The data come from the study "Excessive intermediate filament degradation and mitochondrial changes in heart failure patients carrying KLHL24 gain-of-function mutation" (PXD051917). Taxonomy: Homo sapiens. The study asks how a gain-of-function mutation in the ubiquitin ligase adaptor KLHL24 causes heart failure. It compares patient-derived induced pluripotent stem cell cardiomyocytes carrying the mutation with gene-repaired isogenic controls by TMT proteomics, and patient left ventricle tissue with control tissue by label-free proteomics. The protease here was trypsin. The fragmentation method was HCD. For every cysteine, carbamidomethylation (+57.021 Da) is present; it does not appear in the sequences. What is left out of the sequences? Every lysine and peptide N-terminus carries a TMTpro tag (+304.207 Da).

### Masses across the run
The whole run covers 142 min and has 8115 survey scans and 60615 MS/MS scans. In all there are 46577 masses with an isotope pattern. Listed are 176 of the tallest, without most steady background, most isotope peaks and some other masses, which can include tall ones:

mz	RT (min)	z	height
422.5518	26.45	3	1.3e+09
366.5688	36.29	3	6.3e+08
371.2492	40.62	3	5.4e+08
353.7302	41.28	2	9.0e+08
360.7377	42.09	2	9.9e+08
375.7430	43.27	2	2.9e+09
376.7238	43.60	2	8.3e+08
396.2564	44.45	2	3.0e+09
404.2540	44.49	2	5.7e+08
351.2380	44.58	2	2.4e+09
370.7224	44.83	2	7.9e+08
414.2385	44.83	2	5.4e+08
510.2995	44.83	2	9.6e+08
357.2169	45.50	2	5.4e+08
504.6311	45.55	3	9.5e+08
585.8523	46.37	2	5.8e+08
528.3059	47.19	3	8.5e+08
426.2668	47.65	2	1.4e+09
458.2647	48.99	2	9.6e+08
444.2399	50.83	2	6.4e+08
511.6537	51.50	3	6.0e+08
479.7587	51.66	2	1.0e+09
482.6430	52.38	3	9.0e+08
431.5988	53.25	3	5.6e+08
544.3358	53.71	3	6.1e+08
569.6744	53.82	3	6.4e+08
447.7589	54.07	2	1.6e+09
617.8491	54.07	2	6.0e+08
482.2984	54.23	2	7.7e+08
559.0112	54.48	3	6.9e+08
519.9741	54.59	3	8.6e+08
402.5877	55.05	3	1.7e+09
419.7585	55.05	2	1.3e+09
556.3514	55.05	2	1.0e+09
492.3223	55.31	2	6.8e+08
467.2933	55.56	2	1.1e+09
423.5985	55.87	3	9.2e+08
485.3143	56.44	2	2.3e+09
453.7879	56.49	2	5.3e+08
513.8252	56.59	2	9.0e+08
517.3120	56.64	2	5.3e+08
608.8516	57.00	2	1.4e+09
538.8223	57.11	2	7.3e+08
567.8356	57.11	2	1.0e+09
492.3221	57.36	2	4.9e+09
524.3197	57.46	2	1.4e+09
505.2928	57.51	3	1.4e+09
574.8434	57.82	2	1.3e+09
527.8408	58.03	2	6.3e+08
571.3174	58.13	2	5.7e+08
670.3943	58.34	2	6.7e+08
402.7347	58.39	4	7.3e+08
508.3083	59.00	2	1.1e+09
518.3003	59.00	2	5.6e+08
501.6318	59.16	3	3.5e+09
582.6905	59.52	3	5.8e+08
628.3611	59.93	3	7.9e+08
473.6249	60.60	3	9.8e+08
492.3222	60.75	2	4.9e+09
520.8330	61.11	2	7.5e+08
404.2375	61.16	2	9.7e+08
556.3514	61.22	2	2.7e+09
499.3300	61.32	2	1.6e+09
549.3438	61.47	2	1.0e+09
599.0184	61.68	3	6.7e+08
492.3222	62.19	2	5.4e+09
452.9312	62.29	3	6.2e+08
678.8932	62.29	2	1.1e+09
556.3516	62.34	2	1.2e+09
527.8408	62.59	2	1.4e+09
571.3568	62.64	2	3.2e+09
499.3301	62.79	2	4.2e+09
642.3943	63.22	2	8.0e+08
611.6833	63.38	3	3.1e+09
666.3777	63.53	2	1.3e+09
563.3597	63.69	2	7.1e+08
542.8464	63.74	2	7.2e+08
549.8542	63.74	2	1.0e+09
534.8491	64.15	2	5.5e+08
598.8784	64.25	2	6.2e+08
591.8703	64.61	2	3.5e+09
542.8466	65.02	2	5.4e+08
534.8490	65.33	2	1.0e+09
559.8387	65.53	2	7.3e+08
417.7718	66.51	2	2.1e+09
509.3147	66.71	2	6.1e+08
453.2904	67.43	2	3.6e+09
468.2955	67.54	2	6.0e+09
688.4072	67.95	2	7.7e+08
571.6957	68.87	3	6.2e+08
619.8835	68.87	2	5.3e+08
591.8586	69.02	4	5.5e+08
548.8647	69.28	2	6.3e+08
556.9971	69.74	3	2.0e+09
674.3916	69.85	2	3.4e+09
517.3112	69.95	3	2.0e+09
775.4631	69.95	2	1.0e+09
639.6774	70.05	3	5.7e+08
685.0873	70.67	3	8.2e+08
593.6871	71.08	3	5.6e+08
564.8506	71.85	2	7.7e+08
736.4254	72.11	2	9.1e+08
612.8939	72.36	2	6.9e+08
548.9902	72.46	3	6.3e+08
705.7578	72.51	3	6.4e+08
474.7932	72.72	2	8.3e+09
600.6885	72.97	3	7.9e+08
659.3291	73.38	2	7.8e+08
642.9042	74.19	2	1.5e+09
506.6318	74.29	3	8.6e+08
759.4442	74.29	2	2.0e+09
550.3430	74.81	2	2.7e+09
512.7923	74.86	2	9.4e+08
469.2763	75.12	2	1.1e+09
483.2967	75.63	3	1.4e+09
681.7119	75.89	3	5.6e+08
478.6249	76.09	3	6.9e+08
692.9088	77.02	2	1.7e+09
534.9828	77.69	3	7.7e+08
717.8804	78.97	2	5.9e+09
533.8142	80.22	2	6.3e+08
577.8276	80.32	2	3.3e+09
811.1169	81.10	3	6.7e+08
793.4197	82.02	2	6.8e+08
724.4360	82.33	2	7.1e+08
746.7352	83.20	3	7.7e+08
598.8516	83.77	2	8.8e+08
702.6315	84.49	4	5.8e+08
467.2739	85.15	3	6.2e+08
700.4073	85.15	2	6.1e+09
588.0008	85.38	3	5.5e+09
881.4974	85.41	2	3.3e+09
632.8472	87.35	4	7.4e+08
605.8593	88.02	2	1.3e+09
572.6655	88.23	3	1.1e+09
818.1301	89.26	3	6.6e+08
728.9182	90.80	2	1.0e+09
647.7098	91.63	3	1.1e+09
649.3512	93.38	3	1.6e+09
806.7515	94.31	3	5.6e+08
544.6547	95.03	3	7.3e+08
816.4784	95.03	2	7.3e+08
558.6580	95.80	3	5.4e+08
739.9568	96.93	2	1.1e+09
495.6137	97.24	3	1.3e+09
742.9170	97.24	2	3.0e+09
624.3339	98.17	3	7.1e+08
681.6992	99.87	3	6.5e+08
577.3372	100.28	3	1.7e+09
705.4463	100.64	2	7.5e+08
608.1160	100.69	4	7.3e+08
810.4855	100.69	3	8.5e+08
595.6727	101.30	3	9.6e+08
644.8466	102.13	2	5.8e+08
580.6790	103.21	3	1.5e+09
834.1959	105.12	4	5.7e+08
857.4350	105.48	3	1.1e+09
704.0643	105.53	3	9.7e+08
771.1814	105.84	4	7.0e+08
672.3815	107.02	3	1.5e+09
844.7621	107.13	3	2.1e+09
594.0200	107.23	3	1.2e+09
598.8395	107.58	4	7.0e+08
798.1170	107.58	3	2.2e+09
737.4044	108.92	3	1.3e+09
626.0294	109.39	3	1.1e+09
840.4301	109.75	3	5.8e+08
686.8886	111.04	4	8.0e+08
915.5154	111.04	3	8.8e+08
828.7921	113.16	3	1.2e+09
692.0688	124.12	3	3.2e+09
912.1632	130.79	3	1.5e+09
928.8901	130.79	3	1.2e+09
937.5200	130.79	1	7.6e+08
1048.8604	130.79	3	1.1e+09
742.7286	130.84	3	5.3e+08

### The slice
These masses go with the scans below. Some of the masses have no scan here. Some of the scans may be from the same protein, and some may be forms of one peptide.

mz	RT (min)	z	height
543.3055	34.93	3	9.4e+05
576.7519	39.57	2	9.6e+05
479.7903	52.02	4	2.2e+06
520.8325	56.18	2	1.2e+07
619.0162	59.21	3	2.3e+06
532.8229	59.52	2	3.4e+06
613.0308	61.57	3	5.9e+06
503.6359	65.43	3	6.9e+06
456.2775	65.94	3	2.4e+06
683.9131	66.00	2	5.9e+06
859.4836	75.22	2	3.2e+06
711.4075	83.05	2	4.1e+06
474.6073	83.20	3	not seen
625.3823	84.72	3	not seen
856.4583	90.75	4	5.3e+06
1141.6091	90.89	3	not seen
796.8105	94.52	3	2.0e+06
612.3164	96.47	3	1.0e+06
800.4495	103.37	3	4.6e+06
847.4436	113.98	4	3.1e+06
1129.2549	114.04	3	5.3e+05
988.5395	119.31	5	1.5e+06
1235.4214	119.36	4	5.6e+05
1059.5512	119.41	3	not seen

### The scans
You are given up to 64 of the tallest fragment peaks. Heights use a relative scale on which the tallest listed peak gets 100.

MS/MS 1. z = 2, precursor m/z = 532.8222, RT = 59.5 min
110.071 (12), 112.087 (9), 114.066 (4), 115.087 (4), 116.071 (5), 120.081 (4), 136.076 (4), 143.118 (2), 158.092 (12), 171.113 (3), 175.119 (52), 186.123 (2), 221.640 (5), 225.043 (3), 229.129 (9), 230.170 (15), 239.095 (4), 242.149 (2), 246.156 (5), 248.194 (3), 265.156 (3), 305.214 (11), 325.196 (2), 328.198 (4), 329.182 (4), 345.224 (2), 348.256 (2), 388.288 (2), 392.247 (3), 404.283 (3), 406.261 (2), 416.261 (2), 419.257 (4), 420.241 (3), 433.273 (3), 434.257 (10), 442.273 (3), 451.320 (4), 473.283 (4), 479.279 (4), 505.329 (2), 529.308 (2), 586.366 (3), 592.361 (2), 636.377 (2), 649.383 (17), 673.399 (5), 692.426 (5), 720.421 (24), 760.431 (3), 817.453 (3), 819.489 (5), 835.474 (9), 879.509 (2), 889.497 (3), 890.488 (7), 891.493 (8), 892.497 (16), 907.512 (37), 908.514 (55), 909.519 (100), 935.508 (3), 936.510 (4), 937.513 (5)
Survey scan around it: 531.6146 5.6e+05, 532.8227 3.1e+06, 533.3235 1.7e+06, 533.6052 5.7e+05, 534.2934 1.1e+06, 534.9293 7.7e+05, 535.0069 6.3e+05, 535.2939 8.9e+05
What it could be: {"SSLGAVAR": "99%"}
Fragment assignments:
- 112.087: immonium R-NH3
- 158.092: y1-NH3
- 175.119: y1
- 229.129: y2-NH3
- 242.149: int. LGA
- 246.156: y2
- 305.214: intact tag
- 328.198: y3-NH3
- 329.182: int. SLGA
- 345.224: y3
- 392.247: b1
- 416.261: y4
- 473.283: y5
- 479.279: b2
- 586.366: y6
- 592.361: b3
- 649.383: b4
- 673.399: y7
- 692.426: a5
- 720.421: b5
- 819.489: b6

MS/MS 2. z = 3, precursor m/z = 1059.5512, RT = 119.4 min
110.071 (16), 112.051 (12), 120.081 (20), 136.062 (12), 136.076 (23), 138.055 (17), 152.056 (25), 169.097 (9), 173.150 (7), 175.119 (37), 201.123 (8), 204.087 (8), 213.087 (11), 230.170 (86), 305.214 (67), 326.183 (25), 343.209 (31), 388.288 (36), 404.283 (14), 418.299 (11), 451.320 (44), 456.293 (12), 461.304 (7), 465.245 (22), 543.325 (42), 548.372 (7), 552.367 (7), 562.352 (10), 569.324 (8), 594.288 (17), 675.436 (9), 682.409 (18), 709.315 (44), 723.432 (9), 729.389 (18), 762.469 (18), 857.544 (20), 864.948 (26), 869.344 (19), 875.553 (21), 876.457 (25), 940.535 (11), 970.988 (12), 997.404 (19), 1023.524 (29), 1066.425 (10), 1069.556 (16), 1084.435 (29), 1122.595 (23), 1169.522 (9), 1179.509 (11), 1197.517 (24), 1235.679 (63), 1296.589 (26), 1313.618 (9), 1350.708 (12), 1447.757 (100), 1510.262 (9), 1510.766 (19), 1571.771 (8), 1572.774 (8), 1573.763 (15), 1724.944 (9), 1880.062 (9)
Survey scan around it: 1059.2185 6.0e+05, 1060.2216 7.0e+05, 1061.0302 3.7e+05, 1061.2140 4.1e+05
What it could be: {"CEDCQSLVKPDIVFFGESLPAR selected as M+1": "99%"}
Fragment assignments:
- 120.081: immonium F
- 169.097: int. PA
- 175.119: y1
- 201.123: int. SL
- 213.087: int. PD
- 305.214: intact tag
- 326.183: y3-NH3
- 343.209: y3
- 456.293: y4
- 465.245: b1
- 543.325: y5
- 594.288: b2
- 709.315: b3
- 729.389: y7
- 864.948: b9 2+
- 869.344: b4
- 876.457: y8
- 940.535: y14 2+
- 970.988: b11 2+
- 997.404: b5
- 1023.524: y9
- 1066.425: b6-H2O
- 1084.435: b6
- 1122.595: y10
- 1169.522: a7
- 1179.509: b7-H2O
- 1197.517: b7
- 1235.679: y11
- 1296.589: b8
- 1350.708: y12
- 1447.757: y13
- 1880.062: y14

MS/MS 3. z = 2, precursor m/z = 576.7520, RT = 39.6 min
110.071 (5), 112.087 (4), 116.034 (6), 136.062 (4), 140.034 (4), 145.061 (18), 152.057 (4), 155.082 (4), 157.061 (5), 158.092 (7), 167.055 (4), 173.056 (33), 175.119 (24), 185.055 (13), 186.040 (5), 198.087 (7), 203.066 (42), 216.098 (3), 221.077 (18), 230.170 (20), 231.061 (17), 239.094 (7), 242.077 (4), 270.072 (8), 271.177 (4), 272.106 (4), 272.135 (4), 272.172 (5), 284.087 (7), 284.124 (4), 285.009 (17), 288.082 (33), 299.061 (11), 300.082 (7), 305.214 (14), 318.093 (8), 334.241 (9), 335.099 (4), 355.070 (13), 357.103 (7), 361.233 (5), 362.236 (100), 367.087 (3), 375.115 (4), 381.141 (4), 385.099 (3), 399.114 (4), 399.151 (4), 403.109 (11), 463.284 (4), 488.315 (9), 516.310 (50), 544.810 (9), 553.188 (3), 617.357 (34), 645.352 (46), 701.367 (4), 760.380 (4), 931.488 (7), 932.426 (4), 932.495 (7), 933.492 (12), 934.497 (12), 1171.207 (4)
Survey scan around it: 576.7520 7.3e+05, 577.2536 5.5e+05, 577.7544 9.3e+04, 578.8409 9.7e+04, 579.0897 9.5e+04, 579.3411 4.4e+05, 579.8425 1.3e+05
What it could be: {"GPGEN[+0.9840]GDDS": "99%"}
Fragment assignments:
- 203.066: y2-H2O
- 221.077: y2
- 284.124: int. PGE
- 288.082: int. N[+0.9840]GD
- 305.214: intact tag
- 318.093: y3-H2O
- 334.241: a1
- 362.236: b1
- 375.115: y4-H2O
- 399.151: int. PGEN[+0.9840]
- 403.109: int. N[+0.9840]GDD
- 488.315: a3
- 516.310: b3
- 617.357: a4
- 645.352: b4
- 760.380: b5
- 932.426: b7

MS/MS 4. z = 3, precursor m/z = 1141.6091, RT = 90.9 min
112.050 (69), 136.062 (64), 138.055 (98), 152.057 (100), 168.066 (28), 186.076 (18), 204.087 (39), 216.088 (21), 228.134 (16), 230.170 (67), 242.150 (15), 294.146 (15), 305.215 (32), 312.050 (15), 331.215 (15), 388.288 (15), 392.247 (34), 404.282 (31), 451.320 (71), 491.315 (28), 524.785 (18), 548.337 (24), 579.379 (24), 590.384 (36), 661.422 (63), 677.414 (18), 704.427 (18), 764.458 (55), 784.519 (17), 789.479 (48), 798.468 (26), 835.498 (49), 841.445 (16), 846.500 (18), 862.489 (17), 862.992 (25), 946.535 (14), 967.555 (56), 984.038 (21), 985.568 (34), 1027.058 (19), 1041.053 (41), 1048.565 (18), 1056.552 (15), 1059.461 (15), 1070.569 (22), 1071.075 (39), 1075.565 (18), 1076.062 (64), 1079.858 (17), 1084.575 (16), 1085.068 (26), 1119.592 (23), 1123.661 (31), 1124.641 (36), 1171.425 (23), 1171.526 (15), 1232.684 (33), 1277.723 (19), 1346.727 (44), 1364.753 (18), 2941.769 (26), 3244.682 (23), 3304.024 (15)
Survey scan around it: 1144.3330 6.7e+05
What it could be: {"VSGLQGSDALNIQQNQTSGGSLQAGQQK": "99%"}
Fragment assignments:
- 305.215: intact tag
- 404.282: b1
- 451.320: y1
- 491.315: b2
- 548.337: b3
- 579.379: y2
- 661.422: b4
- 764.458: y4
- 789.479: b5
- 835.498: y5
- 846.500: b6
- 946.535: y6-NH3
- 1048.565: b8
- 1119.592: b9
- 1232.684: b10
- 1277.723: y10
- 1346.727: b11
- 1364.753: y11

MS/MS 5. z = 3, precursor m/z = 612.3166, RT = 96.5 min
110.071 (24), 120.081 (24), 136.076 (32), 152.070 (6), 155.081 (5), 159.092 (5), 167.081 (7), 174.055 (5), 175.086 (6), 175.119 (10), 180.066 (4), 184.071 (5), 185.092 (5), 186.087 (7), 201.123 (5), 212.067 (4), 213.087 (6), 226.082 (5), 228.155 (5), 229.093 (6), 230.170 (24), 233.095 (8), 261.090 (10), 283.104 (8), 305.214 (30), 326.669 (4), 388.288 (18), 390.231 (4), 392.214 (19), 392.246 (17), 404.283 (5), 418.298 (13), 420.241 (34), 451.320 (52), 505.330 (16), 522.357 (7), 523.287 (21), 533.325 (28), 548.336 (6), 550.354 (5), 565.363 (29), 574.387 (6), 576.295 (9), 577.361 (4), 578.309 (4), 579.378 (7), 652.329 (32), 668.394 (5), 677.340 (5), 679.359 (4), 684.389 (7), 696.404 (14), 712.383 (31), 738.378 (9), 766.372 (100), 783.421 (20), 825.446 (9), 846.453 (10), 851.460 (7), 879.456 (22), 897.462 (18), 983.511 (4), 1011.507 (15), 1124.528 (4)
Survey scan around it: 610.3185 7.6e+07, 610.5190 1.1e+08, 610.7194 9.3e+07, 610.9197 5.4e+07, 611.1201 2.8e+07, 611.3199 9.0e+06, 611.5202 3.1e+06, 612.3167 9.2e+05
What it could be: {"SMENIMEMNK": "99%"}
Fragment assignments:
- 305.214: intact tag
- 392.246: b1
- 451.320: y1
- 523.287: b2
- 548.336: y2-NH3
- 565.363: y2
- 652.329: b3
- 696.404: y3
- 738.378: a4
- 766.372: b4
- 825.446: y4
- 851.460: a5
- 879.456: b5

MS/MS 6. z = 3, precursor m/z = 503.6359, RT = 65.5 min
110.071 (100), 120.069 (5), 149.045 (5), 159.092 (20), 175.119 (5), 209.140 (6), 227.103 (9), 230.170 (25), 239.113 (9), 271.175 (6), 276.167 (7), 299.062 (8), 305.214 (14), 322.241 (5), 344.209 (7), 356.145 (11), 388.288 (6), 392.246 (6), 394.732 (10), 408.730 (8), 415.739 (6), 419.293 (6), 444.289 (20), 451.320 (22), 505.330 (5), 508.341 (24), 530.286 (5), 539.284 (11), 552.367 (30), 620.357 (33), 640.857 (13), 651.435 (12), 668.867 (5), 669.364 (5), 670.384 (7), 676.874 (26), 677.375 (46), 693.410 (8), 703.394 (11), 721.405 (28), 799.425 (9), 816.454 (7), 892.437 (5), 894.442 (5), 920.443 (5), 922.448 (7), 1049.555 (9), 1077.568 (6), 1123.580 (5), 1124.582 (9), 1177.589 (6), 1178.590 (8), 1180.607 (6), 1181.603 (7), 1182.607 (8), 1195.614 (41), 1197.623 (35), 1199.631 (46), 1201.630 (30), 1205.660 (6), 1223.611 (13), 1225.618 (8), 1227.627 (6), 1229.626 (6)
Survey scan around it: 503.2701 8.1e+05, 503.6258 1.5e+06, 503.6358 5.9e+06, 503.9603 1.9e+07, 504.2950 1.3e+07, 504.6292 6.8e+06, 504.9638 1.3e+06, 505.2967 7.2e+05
What it could be: {"SLDTHVTK": "99%"}
Fragment assignments:
- 110.071: immonium H
- 305.214: intact tag
- 392.246: b1
- 451.320: y1
- 505.330: b2
- 552.367: y2
- 620.357: b3
- 651.435: y3
- 693.410: a4
- 703.394: b4-H2O
- 721.405: b4

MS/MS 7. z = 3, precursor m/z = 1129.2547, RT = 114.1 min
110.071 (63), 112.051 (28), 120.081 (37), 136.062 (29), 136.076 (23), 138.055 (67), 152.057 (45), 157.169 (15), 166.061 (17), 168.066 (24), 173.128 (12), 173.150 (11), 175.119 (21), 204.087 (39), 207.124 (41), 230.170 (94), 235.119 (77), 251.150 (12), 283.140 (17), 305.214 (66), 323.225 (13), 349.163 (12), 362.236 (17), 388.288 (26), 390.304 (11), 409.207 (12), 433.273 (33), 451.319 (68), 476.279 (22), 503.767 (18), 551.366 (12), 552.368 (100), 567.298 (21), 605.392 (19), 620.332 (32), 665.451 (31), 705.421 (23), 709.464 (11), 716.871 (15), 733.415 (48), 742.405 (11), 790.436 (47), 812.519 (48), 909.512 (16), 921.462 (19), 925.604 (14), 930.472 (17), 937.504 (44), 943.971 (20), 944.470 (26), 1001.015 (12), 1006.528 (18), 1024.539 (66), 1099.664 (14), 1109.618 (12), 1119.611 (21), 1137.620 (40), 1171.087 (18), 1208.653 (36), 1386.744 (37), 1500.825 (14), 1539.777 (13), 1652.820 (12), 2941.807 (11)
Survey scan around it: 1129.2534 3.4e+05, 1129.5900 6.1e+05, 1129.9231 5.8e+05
What it could be: {"GNSGLGFSIAGGTDNPHIGDDSSIFITK": "99%"}
Fragment assignments:
- 110.071: immonium H
- 120.081: immonium F
- 207.124: int. PH-CO
- 235.119: int. PH
- 251.150: int. HI
- 305.214: intact tag
- 349.163: int. NPH
- 362.236: b1
- 451.319: y1
- 476.279: b2
- 552.368: y2
- 620.332: b4
- 665.451: y3
- 705.421: a5
- 733.415: b5
- 790.436: b6
- 812.519: y4
- 909.512: a7
- 925.604: y5
- 937.504: b7
- 943.971: b17 2+
- 944.470: b17 2+ 13C
- 1006.528: b8-H2O
- 1024.539: b8
- 1099.664: y7
- 1119.611: b9-H2O
- 1137.620: b9
- 1208.653: b10
- 1386.744: y10
- 1652.820: b15

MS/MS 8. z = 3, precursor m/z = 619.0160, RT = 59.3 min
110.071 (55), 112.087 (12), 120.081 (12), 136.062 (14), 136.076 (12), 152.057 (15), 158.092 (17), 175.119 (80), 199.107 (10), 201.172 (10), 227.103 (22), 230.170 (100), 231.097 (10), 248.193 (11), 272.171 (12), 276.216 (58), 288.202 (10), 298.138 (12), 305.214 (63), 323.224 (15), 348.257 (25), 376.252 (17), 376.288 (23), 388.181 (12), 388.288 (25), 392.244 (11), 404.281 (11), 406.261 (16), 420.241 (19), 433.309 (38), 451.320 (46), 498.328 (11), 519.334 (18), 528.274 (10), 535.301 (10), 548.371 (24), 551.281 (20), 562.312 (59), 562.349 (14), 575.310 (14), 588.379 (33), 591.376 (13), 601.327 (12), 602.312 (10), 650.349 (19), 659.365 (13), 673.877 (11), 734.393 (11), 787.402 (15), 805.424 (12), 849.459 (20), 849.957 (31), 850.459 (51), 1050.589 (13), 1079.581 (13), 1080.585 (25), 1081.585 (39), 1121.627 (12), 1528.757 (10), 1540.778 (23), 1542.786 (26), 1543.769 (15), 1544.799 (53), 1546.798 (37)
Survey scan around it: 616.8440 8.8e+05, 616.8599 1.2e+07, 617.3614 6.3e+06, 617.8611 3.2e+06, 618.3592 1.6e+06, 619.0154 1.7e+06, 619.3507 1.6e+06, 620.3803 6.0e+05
What it could be: {"TEAQAMSGARPK": "90%"}
Fragment assignments:
- 112.087: immonium R-NH3
- 305.214: intact tag
- 406.261: b1
- 451.320: y1
- 535.301: b2
- 548.371: y2
- 734.393: b4
- 805.424: b5
- 1050.589: y7
- 1121.627: y8

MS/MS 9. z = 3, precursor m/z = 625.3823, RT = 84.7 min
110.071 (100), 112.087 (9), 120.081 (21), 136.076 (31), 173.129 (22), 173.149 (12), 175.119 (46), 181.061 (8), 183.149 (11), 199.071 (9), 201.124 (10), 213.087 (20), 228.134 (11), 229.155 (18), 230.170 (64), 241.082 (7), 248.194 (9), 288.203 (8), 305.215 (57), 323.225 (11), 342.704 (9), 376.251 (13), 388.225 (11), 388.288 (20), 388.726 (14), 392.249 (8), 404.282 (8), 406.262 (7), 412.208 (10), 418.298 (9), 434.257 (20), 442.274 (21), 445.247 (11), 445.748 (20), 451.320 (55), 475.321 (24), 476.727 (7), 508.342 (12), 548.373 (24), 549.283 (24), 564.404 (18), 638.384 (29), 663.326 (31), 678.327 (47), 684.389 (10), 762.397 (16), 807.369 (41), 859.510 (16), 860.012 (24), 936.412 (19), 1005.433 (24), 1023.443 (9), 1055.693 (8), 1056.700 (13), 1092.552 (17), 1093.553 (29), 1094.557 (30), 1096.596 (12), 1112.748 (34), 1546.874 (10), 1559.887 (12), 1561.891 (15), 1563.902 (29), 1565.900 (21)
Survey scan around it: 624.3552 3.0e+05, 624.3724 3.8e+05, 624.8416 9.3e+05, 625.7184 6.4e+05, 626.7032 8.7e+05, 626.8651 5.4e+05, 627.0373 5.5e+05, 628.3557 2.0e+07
What it could be: {"ENDVPLVVRPK": "98%"}
Fragment assignments:
- 112.087: immonium R-NH3
- 305.215: intact tag
- 406.262: a1
- 434.257: b1
- 451.320: y1
- 548.373: y2
- 663.326: b3
- 762.397: b4
- 1112.748: y7

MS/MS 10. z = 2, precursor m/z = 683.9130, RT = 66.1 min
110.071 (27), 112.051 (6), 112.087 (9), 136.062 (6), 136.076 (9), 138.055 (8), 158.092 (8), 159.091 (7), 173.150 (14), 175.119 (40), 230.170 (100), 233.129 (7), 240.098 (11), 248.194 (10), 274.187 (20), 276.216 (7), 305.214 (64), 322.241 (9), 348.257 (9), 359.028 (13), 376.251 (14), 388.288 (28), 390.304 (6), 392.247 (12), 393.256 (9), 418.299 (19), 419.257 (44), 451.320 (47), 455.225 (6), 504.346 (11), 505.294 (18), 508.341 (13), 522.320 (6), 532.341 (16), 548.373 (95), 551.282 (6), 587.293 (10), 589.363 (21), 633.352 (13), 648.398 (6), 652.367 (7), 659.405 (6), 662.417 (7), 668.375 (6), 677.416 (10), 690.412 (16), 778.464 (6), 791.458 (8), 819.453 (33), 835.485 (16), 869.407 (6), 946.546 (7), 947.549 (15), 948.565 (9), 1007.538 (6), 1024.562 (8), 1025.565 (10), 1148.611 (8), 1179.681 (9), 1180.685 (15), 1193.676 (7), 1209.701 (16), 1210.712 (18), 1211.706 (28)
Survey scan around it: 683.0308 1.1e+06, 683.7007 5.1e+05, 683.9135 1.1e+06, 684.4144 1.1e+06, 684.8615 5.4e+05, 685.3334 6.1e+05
What it could be: {"NLGTEPK": "99%"}
Fragment assignments:
- 305.214: intact tag
- 419.257: b1
- 451.320: y1
- 504.346: a2
- 532.341: b2
- 548.373: y2
- 589.363: b3
- 659.405: y3-H2O
- 662.417: a4
- 677.416: y3
- 690.412: b4
- 778.464: y4
- 791.458: a5
- 819.453: b5
- 835.485: y5
- 948.565: y6

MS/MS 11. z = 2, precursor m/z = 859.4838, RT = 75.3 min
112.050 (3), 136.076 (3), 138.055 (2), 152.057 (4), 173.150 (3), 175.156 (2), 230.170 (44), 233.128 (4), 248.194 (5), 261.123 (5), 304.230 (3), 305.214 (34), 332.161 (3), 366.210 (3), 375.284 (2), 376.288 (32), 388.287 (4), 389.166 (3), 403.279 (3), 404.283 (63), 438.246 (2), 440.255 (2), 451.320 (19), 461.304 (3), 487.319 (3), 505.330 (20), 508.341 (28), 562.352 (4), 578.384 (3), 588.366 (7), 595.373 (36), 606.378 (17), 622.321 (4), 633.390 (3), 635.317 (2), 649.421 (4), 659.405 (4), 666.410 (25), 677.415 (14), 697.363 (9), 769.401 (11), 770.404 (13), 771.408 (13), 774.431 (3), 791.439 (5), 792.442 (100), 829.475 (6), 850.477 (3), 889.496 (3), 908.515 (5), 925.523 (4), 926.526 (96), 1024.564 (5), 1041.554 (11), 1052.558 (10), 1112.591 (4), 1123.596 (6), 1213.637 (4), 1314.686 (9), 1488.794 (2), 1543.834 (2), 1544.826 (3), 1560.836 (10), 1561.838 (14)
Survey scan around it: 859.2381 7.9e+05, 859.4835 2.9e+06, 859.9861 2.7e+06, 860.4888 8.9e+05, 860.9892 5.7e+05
What it could be: {"VTTADPYASGK": "99%"}
Fragment assignments:
- 136.076: immonium Y
- 233.128: int. PY-CO
- 261.123: int. PY
- 305.214: intact tag
- 332.161: int. PYA
- 376.288: a1
- 389.166: int. TTAD
- 404.283: b1
- 451.320: y1
- 487.319: b2-H2O
- 505.330: b2
- 508.341: y2
- 578.384: a3
- 588.366: b3-H2O
- 595.373: y3
- 606.378: b3
- 649.421: a4
- 659.405: b4-H2O
- 666.410: y4
- 677.415: b4
- 774.431: b5-H2O
- 792.442: b5
- 829.475: y5
- 850.477: precursor-H2O 2+
- 889.496: b6
- 908.515: y6-H2O
- 926.526: y6
- 1024.564: a7
- 1041.554: y7
- 1052.558: b7
- 1112.591: y8
- 1123.596: b8
- 1213.637: y9
- 1314.686: y10

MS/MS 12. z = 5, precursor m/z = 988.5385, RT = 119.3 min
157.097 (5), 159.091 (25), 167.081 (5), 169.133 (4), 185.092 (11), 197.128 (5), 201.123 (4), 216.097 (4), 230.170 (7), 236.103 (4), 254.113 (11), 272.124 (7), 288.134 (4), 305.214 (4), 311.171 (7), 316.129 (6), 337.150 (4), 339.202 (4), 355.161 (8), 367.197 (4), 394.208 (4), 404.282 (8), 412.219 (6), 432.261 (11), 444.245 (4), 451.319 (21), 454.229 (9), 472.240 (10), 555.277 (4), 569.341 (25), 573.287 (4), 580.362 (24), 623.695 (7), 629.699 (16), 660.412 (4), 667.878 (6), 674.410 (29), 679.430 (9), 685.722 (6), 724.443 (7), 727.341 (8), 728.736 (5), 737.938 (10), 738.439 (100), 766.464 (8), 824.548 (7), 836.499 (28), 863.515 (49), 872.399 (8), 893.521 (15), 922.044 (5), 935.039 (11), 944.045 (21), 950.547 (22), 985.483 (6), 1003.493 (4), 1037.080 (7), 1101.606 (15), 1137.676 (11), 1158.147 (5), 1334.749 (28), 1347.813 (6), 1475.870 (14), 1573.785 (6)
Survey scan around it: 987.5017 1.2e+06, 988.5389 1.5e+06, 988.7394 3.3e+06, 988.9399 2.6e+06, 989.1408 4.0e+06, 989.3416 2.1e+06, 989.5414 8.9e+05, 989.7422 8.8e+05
What it could be: {"SKPSEPIQPVNTWEISSLPSSTVTSETLPSSLSPSVEK": "90%"}
Fragment assignments:
- 157.097: int. PS-CO
- 159.091: immonium W
- 167.081: int. PS-H2O
- 169.133: int. PV-CO
- 185.092: int. PS
- 197.128: int. PV
- 201.123: int. IS
- 216.097: int. NT
- 254.113: int. PSS-H2O
- 272.124: int. PSS
- 288.134: int. TW
- 305.214: intact tag
- 311.171: int. PVN
- 316.129: int. WE
- 339.202: int. PIQ
- 412.219: int. PVNT
- 432.261: y5 2+
- 451.319: y1
- 472.240: int. PSSTV
- 569.341: b5 2+
- 573.287: int. PSSTVT
- 580.362: y2
- 667.878: y10 2+
- 674.410: b7 2+
- 679.430: y3
- 727.341: int. PVNTWE
- 738.439: b8 2+
- 766.464: y4
- 824.548: b2
- 836.499: b10 2+
- 863.515: y5
- 893.521: b11 2+
- 935.039: b12-H2O 2+
- 944.045: b12 2+
- 950.547: y6
- 1037.080: b13 2+
- 1101.606: b14 2+
- 1137.676: b5
- 1158.147: b15 2+
- 1334.749: y10
- 1347.813: b7
- 1475.870: b8

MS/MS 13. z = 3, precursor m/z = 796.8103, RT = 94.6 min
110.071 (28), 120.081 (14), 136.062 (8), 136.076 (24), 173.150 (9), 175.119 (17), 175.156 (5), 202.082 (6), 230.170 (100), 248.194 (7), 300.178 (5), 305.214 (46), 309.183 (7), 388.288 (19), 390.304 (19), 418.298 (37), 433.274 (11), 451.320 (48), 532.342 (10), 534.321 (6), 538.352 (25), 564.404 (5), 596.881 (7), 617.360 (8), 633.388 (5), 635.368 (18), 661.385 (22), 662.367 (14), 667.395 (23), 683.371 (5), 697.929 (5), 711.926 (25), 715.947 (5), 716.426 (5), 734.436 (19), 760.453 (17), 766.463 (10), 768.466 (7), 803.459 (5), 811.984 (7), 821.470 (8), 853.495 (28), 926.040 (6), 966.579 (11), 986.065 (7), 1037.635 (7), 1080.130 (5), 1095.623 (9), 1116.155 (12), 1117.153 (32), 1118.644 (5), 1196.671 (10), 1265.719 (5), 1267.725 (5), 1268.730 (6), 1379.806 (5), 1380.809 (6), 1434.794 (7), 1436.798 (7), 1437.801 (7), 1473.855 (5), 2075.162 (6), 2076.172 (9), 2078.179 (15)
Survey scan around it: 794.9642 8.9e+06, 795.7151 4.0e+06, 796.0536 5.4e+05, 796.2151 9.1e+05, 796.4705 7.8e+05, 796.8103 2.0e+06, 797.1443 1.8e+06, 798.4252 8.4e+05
What it could be: {"INEVKTEISVESK": "99%"}
Fragment assignments:
- 305.214: intact tag
- 390.304: a1
- 418.298: b1
- 451.320: y1
- 532.342: b2
- 538.352: y2
- 596.881: b5 2+
- 633.388: a3
- 661.385: b3
- 667.395: y3
- 711.926: b7 2+
- 760.453: b4
- 766.463: y4
- 768.466: b8 2+
- 811.984: b9 2+
- 853.495: y5
- 926.040: b11 2+
- 966.579: y6
- 986.065: y12 2+
- 1095.623: y7
- 1196.671: y8

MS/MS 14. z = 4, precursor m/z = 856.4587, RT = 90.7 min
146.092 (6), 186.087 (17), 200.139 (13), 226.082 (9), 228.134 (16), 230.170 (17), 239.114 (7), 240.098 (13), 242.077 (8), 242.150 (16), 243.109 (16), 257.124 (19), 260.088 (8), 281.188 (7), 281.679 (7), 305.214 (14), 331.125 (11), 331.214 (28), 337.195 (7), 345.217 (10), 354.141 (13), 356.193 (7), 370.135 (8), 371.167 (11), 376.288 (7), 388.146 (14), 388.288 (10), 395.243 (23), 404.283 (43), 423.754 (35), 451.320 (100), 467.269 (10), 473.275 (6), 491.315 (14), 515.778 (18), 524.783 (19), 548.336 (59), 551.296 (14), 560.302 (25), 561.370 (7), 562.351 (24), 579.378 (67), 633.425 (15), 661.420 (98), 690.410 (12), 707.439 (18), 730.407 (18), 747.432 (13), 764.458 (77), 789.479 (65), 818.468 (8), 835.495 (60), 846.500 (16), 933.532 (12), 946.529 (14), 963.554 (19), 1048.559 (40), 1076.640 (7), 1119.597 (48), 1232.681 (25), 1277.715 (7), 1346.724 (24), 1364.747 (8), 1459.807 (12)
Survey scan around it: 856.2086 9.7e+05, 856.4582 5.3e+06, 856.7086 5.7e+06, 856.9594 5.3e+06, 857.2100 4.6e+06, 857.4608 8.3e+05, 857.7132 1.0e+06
The same neutral mass as scan 4, at another charge and at about the same time. Shared peaks include scan 4's b10, b11, y1, y2, y4, y5, y10 and y11.
What it could be: {"VSGLQGSDALNIQQNQTSGGSLQAGQQK": "99%"}
Fragment assignments:
- 186.087: int. QG
- 200.139: int. LN-CO
- 228.134: int. LN
- 242.077: int. GSD-H2O
- 242.150: int. LQ
- 243.109: int. QN
- 257.124: int. QQ
- 260.088: int. GSD
- 281.679: y2-NH3 2+
- 305.214: intact tag
- 331.125: int. GSDA
- 356.193: int. NIQ
- 371.167: int. QQN
- 376.288: a1
- 388.146: int. QGSD
- 404.283: b1
- 451.320: y1
- 491.315: b2
- 548.336: b3
- 561.370: y2-H2O
- 562.351: y2-NH3
- 579.378: y2
- 633.425: a4
- 661.420: b4
- 690.410: y3-NH3
- 707.439: y3
- 747.432: y4-NH3
- 764.458: y4
- 789.479: b5
- 818.468: y5-NH3
- 835.495: y5
- 846.500: b6
- 933.532: b7
- 946.529: y6-NH3
- 963.554: y6
- 1048.559: b8
- 1076.640: y7
- 1119.597: b9
- 1232.681: b10
- 1277.715: y10
- 1346.724: b11
- 1364.747: y11
- 1459.807: b12

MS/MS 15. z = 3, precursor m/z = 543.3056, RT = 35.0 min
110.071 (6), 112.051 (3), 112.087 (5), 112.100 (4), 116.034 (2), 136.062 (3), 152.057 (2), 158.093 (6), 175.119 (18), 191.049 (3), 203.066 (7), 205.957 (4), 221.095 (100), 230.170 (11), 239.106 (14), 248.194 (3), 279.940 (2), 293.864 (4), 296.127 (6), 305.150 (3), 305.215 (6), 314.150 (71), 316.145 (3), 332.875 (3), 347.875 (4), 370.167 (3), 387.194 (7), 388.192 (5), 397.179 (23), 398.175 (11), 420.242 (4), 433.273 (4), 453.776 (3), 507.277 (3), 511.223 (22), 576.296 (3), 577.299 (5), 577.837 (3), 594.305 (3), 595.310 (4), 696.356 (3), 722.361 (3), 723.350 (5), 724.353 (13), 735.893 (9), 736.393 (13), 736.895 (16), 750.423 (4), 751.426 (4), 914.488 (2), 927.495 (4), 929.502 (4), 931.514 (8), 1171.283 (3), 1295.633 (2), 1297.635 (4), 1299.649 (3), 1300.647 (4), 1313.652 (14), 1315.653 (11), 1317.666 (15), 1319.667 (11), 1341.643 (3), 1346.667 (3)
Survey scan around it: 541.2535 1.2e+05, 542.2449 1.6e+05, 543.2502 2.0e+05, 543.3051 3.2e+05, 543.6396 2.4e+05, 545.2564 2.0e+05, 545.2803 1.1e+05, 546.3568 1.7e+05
What it could be: {"QSSDKQNGR": "90%"}
Fragment assignments:
- 112.087: immonium R-NH3
- 158.093: y1-NH3
- 175.119: y1
- 305.215: intact tag
- 433.273: b1
- 453.776: y5 2+
- 577.837: b5 2+
- 722.361: b4

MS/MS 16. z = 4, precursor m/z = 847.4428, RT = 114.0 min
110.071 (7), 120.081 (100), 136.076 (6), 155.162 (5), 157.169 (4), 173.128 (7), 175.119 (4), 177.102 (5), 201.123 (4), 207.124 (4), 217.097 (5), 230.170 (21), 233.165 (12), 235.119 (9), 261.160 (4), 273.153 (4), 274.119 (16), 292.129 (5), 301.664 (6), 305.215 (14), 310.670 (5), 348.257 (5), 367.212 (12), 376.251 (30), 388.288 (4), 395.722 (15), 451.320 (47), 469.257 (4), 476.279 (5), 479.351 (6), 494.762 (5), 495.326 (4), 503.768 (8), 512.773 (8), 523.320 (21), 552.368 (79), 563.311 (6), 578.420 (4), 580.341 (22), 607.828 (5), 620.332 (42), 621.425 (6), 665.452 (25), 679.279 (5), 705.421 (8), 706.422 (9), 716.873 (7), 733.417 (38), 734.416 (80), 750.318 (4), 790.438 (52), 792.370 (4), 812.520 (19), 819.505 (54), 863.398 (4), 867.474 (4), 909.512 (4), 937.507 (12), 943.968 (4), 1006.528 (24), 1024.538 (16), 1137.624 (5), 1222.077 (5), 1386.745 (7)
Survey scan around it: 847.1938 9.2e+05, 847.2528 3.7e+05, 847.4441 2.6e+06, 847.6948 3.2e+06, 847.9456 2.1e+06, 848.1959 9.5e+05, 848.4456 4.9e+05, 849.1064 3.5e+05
What it could be: {"GNSGLGFSIAGGTDNPHIGDDSSIFITK selected as M+1": "98%"}
Fragment assignments:
- 110.071: immonium H
- 120.081: immonium F
- 173.128: int. SI-CO
- 201.123: int. SI
- 207.124: int. PH-CO
- 233.165: int. IF-CO
- 235.119: int. PH
- 261.160: int. IF
- 274.119: int. GFS-H2O
- 292.129: int. GFS
- 305.215: intact tag
- 451.320: y1
- 476.279: b2
- 552.368: y2
- 563.311: b3
- 620.332: b4
- 665.452: y3
- 705.421: a5
- 706.422: a5 13C
- 733.417: b5
- 734.416: b5 13C
- 790.438: b6
- 812.520: y4
- 867.474: y13 2+
- 909.512: a7
- 937.507: b7
- 943.968: b17 2+
- 1006.528: b8-H2O
- 1024.538: b8
- 1137.624: b9
- 1222.077: b23-H2O 2+
- 1386.745: y10

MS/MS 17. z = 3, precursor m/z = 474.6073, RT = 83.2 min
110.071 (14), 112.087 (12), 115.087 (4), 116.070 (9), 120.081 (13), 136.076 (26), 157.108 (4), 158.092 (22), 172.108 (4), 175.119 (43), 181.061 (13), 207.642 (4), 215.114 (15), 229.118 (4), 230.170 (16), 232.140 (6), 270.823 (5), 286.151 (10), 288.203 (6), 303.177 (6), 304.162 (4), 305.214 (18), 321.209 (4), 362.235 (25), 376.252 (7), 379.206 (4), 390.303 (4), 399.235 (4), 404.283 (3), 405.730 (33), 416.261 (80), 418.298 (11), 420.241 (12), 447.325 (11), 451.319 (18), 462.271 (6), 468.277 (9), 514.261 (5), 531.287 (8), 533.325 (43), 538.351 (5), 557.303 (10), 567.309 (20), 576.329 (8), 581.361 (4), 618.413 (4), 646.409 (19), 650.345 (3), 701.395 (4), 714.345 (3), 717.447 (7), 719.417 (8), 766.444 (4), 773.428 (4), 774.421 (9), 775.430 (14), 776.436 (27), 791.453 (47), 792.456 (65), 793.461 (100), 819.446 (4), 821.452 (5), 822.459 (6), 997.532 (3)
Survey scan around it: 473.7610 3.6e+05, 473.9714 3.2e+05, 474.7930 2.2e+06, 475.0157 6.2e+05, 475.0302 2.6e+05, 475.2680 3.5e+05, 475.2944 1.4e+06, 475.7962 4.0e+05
What it could be: {"YLQGVPEGVR": "90%"}
Fragment assignments:
- 112.087: immonium R-NH3
- 136.076: immonium Y
- 157.108: y1-H2O
- 158.092: y1-NH3
- 175.119: y1
- 305.214: intact tag
- 468.277: b1
- 557.303: y5
- 581.361: b2
- 766.444: b4

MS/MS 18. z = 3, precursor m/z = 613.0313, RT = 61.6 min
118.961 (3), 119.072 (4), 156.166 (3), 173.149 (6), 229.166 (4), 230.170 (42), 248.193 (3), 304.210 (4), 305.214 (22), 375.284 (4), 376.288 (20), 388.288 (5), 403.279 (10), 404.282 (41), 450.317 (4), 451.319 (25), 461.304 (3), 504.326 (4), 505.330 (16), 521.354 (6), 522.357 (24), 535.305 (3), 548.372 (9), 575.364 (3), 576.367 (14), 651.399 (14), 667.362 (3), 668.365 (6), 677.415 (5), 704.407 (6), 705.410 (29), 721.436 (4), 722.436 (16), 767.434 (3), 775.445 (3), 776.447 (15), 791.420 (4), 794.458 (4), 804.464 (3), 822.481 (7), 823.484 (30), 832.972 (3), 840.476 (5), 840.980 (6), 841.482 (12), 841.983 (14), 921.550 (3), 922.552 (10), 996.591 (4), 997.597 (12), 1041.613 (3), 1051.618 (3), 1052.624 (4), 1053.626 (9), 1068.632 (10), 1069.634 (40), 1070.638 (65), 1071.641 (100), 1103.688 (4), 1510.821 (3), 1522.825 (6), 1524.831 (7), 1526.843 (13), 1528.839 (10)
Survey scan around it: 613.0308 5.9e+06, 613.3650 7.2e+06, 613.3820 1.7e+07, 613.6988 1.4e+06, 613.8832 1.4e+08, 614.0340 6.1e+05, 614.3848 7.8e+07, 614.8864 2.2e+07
What it could be: {"TEAQGITGARPK": "90%"}
Fragment assignments:
- 305.214: intact tag
- 451.319: y1
- 535.305: b2
- 548.372: y2
- 791.420: b5
- 1103.688: y8

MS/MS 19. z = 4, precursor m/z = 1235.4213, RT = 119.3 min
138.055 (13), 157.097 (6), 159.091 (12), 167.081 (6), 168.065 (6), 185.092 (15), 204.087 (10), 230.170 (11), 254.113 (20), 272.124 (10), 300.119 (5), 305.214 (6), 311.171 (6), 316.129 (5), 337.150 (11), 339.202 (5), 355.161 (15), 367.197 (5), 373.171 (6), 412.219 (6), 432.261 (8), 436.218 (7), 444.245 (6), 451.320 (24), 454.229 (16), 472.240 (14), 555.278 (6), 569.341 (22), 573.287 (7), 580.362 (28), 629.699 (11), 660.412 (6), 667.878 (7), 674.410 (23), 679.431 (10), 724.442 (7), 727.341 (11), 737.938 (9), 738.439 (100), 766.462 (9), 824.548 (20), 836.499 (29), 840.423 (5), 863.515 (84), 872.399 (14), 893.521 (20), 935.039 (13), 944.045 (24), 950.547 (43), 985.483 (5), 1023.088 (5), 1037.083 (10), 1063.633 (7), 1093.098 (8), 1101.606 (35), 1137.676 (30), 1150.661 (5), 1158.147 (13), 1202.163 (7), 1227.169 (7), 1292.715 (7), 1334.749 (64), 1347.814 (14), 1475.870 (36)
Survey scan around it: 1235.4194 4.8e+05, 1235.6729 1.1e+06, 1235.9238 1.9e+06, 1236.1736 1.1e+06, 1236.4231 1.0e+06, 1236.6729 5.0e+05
The same neutral mass as scan 12, in a different charge state and at about the same time. Recurring here: scan 12's y2, y3, y4, y5, y5 2+, y6, y10 and y10 2+.
What it could be: {"SKPSEPIQPVNTWEISSLPSSTVTSETLPSSLSPSVEK": "99%"}
Fragment assignments:
- 157.097: int. PS-CO
- 159.091: immonium W
- 167.081: int. PS-H2O
- 185.092: int. PS
- 254.113: int. PSS-H2O
- 272.124: int. PSS
- 305.214: intact tag
- 311.171: int. PVN
- 316.129: int. WE
- 339.202: int. PIQ
- 373.171: int. PSST
- 412.219: int. PVNT
- 432.261: y5 2+
- 451.320: y1
- 472.240: int. PSSTV
- 569.341: b5 2+
- 573.287: int. PSSTVT
- 580.362: y2
- 667.878: y10 2+
- 674.410: b7 2+
- 679.431: y3
- 727.341: int. PVNTWE
- 738.439: b8 2+
- 766.462: y4
- 824.548: b2
- 836.499: b10 2+
- 863.515: y5
- 893.521: b11 2+
- 935.039: b12-H2O 2+
- 944.045: b12 2+
- 950.547: y6
- 1037.083: b13 2+
- 1063.633: y7
- 1093.098: b14-NH3 2+
- 1101.606: b14 2+
- 1137.676: b5
- 1150.661: y8
- 1158.147: b15 2+
- 1292.715: b18-H2O 2+
- 1334.749: y10
- 1347.814: b7
- 1475.870: b8

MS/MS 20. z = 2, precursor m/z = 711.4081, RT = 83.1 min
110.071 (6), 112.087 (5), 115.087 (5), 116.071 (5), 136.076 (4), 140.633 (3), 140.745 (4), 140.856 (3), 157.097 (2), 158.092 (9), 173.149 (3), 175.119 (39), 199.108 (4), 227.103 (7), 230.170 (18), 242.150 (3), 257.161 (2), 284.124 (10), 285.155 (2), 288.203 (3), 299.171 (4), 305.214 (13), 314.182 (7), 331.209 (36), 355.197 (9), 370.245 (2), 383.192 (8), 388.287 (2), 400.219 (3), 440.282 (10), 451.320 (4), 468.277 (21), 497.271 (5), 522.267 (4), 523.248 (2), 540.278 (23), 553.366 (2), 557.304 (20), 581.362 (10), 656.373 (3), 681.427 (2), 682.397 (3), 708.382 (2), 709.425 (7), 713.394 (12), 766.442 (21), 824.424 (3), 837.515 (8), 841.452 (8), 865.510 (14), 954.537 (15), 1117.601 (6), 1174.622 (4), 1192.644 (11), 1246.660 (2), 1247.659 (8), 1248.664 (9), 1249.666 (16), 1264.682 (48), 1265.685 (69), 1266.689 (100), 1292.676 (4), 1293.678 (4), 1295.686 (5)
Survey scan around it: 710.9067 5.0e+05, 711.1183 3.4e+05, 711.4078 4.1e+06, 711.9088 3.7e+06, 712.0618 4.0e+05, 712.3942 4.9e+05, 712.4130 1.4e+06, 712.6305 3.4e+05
Same neutral mass as scan 17, at another charge and at about the same time. The peaks in common include scan 17's b1, b2, b4, y1 and y5.
What it could be: {"YLQGVPEGVR": "99%"}
Fragment assignments:
- 112.087: immonium R-NH3
- 136.076: immonium Y
- 158.092: y1-NH3
- 175.119: y1
- 257.161: y2-NH3
- 284.124: int. PEG
- 285.155: int. QGV
- 299.171: int. LQG
- 305.214: intact tag
- 314.182: y3-NH3
- 331.209: y3
- 383.192: int. GVPE
- 440.282: a1
- 468.277: b1
- 540.278: y5-NH3
- 553.366: a2
- 557.304: y5
- 581.362: b2
- 656.373: y6
- 681.427: a3
- 709.425: b3
- 713.394: y7
- 766.442: b4
- 824.424: y8-NH3
- 837.515: a5
- 841.452: y8
- 865.510: b5
- 954.537: y9

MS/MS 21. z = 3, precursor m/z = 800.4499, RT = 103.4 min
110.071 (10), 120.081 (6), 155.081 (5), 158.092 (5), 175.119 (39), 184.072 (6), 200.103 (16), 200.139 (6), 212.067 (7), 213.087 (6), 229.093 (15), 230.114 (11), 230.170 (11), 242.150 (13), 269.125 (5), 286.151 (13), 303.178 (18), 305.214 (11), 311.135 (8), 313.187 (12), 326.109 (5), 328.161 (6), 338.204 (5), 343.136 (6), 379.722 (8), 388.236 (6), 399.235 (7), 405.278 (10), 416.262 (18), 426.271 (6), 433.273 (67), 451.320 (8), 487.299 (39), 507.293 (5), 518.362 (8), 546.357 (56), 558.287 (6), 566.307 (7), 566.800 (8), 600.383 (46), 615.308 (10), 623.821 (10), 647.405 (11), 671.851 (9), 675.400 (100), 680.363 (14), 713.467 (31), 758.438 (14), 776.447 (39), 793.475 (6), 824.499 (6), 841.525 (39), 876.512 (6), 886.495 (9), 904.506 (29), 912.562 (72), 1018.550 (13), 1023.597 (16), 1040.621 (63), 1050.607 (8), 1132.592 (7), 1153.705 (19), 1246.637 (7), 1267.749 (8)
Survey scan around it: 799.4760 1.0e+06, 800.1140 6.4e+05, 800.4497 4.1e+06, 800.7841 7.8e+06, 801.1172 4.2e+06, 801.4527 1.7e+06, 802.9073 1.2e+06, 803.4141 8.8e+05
What it could be: {"QLETQNNNLQAQILALQR": "99%"}
Fragment assignments:
- 158.092: y1-NH3
- 175.119: y1
- 200.103: int. QA
- 229.093: int. NN
- 230.114: int. TQ
- 242.150: int. LQ
- 286.151: y2-NH3
- 303.178: y2
- 305.214: intact tag
- 313.187: int. LQA
- 328.161: int. QAQ
- 343.136: int. NNN
- 399.235: y3-NH3
- 405.278: a1
- 416.262: y3
- 426.271: int. AQIL
- 433.273: b1
- 487.299: y4
- 518.362: a2
- 546.357: b2
- 600.383: y5
- 647.405: a3
- 675.400: b3
- 713.467: y6
- 758.438: b4-H2O
- 776.447: b4
- 824.499: y7-NH3
- 841.525: y7
- 876.512: a5
- 886.495: b5-H2O
- 904.506: b5
- 912.562: y8
- 1018.550: b6
- 1023.597: y9-NH3
- 1040.621: y9
- 1132.592: b7
- 1153.705: y10
- 1246.637: b8
- 1267.749: y11

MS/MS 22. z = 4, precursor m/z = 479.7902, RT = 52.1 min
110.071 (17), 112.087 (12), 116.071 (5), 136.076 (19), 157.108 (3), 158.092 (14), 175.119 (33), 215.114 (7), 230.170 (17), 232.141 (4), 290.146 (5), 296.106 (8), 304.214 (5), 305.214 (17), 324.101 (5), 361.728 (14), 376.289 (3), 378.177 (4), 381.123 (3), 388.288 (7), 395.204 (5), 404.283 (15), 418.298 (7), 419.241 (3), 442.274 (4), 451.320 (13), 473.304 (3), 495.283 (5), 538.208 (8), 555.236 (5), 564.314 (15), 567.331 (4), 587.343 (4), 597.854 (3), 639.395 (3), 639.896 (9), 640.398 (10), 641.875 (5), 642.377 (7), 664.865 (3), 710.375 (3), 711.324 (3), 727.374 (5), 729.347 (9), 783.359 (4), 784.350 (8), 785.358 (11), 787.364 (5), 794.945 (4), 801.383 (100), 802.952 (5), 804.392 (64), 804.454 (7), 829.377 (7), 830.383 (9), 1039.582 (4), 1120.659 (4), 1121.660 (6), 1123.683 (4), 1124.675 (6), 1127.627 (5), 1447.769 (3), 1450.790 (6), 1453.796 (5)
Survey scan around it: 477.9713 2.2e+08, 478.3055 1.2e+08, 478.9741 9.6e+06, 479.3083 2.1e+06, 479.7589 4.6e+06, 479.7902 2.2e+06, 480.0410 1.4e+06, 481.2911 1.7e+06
What it could be: {"QKVDDDRK": "90%"}
Fragment assignments:
- 112.087: immonium R-NH3
- 304.214: y2 2+
- 305.214: intact tag
- 361.728: y3 2+
- 419.241: y4 2+
- 451.320: y1
- 597.854: b5 2+

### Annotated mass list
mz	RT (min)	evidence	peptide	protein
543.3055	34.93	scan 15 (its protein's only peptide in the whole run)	QSSDKQNGR	ARK2N (rests on one peptide)
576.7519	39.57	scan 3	GPGEN[+0.9840]GDDS	TWF2
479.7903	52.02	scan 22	QKVDDDRK	CUL3
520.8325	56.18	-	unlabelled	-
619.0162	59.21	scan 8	TEAQAMSGARPK	GPRASP2
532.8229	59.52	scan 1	SSLGAVAR	GPRASP2
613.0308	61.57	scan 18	TEAQGITGARPK	GPRASP2
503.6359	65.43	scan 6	SLDTHVTK	TTLL12
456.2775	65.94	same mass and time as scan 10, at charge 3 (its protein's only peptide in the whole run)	NLGTEPK	XRCC4 (rests on one peptide)
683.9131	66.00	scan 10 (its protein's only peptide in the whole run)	NLGTEPK	XRCC4 (rests on one peptide)
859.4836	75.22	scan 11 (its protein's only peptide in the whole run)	VTTADPYASGK	MRPL19 (rests on one peptide)
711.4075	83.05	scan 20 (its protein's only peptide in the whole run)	YLQGVPEGVR	IBA57 (rests on one peptide)
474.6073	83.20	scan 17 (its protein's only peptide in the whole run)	YLQGVPEGVR	IBA57 (rests on one peptide)
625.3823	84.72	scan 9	ENDVPLVVRPK	GPRASP2 (or a close relative)
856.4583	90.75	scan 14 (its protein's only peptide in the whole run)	VSGLQGSDALNIQQNQTSGGSLQAGQQK	SP1 (rests on one peptide)
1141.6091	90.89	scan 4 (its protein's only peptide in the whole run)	VSGLQGSDALNIQQNQTSGGSLQAGQQK	SP1 (rests on one peptide)
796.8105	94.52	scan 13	INEVKTEISVESK	TWF2
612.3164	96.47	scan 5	SMENIMEMNK	DLG1
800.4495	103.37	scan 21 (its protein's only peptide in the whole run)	QLETQNNNLQAQILALQR	CCDC88A (rests on one peptide)
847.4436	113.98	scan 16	GNSGLGFSIAGGTDNPHIGDDSSIFITK selected as M+1	DLG1
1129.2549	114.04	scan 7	GNSGLGFSIAGGTDNPHIGDDSSIFITK	DLG1
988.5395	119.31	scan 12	SKPSEPIQPVNTWEISSLPSSTVTSETLPSSLSPSVEK	DLG1
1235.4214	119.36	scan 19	SKPSEPIQPVNTWEISSLPSSTVTSETLPSSLSPSVEK	DLG1
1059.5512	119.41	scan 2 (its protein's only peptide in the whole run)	CEDCQSLVKPDIVFFGESLPAR selected as M+1	SIRT2 (rests on one peptide)

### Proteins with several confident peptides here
- Scans 1, 8, 9 and 18: 4 peptides of G-protein coupled receptor-associated sorting protein 2 (GPRASP2, Q96D09). These scans cover residues 29-39, 64-75, 88-99 and 429-436 of its 838 residues. 1 of the peptides could also come from a close relative.
- Scans 3 and 13: 2 peptides of Twinfilin-2 (TWF2, Q6IBS0). These scans cover residues 159-171 and 341-349 of its 349 residues.
- Scans 5, 7, 12, 16 and 19: 3 peptides of Disks large homolog 1 (DLG1, Q12959). These scans cover residues 70-107, 230-257 and 834-843 of its 904 residues.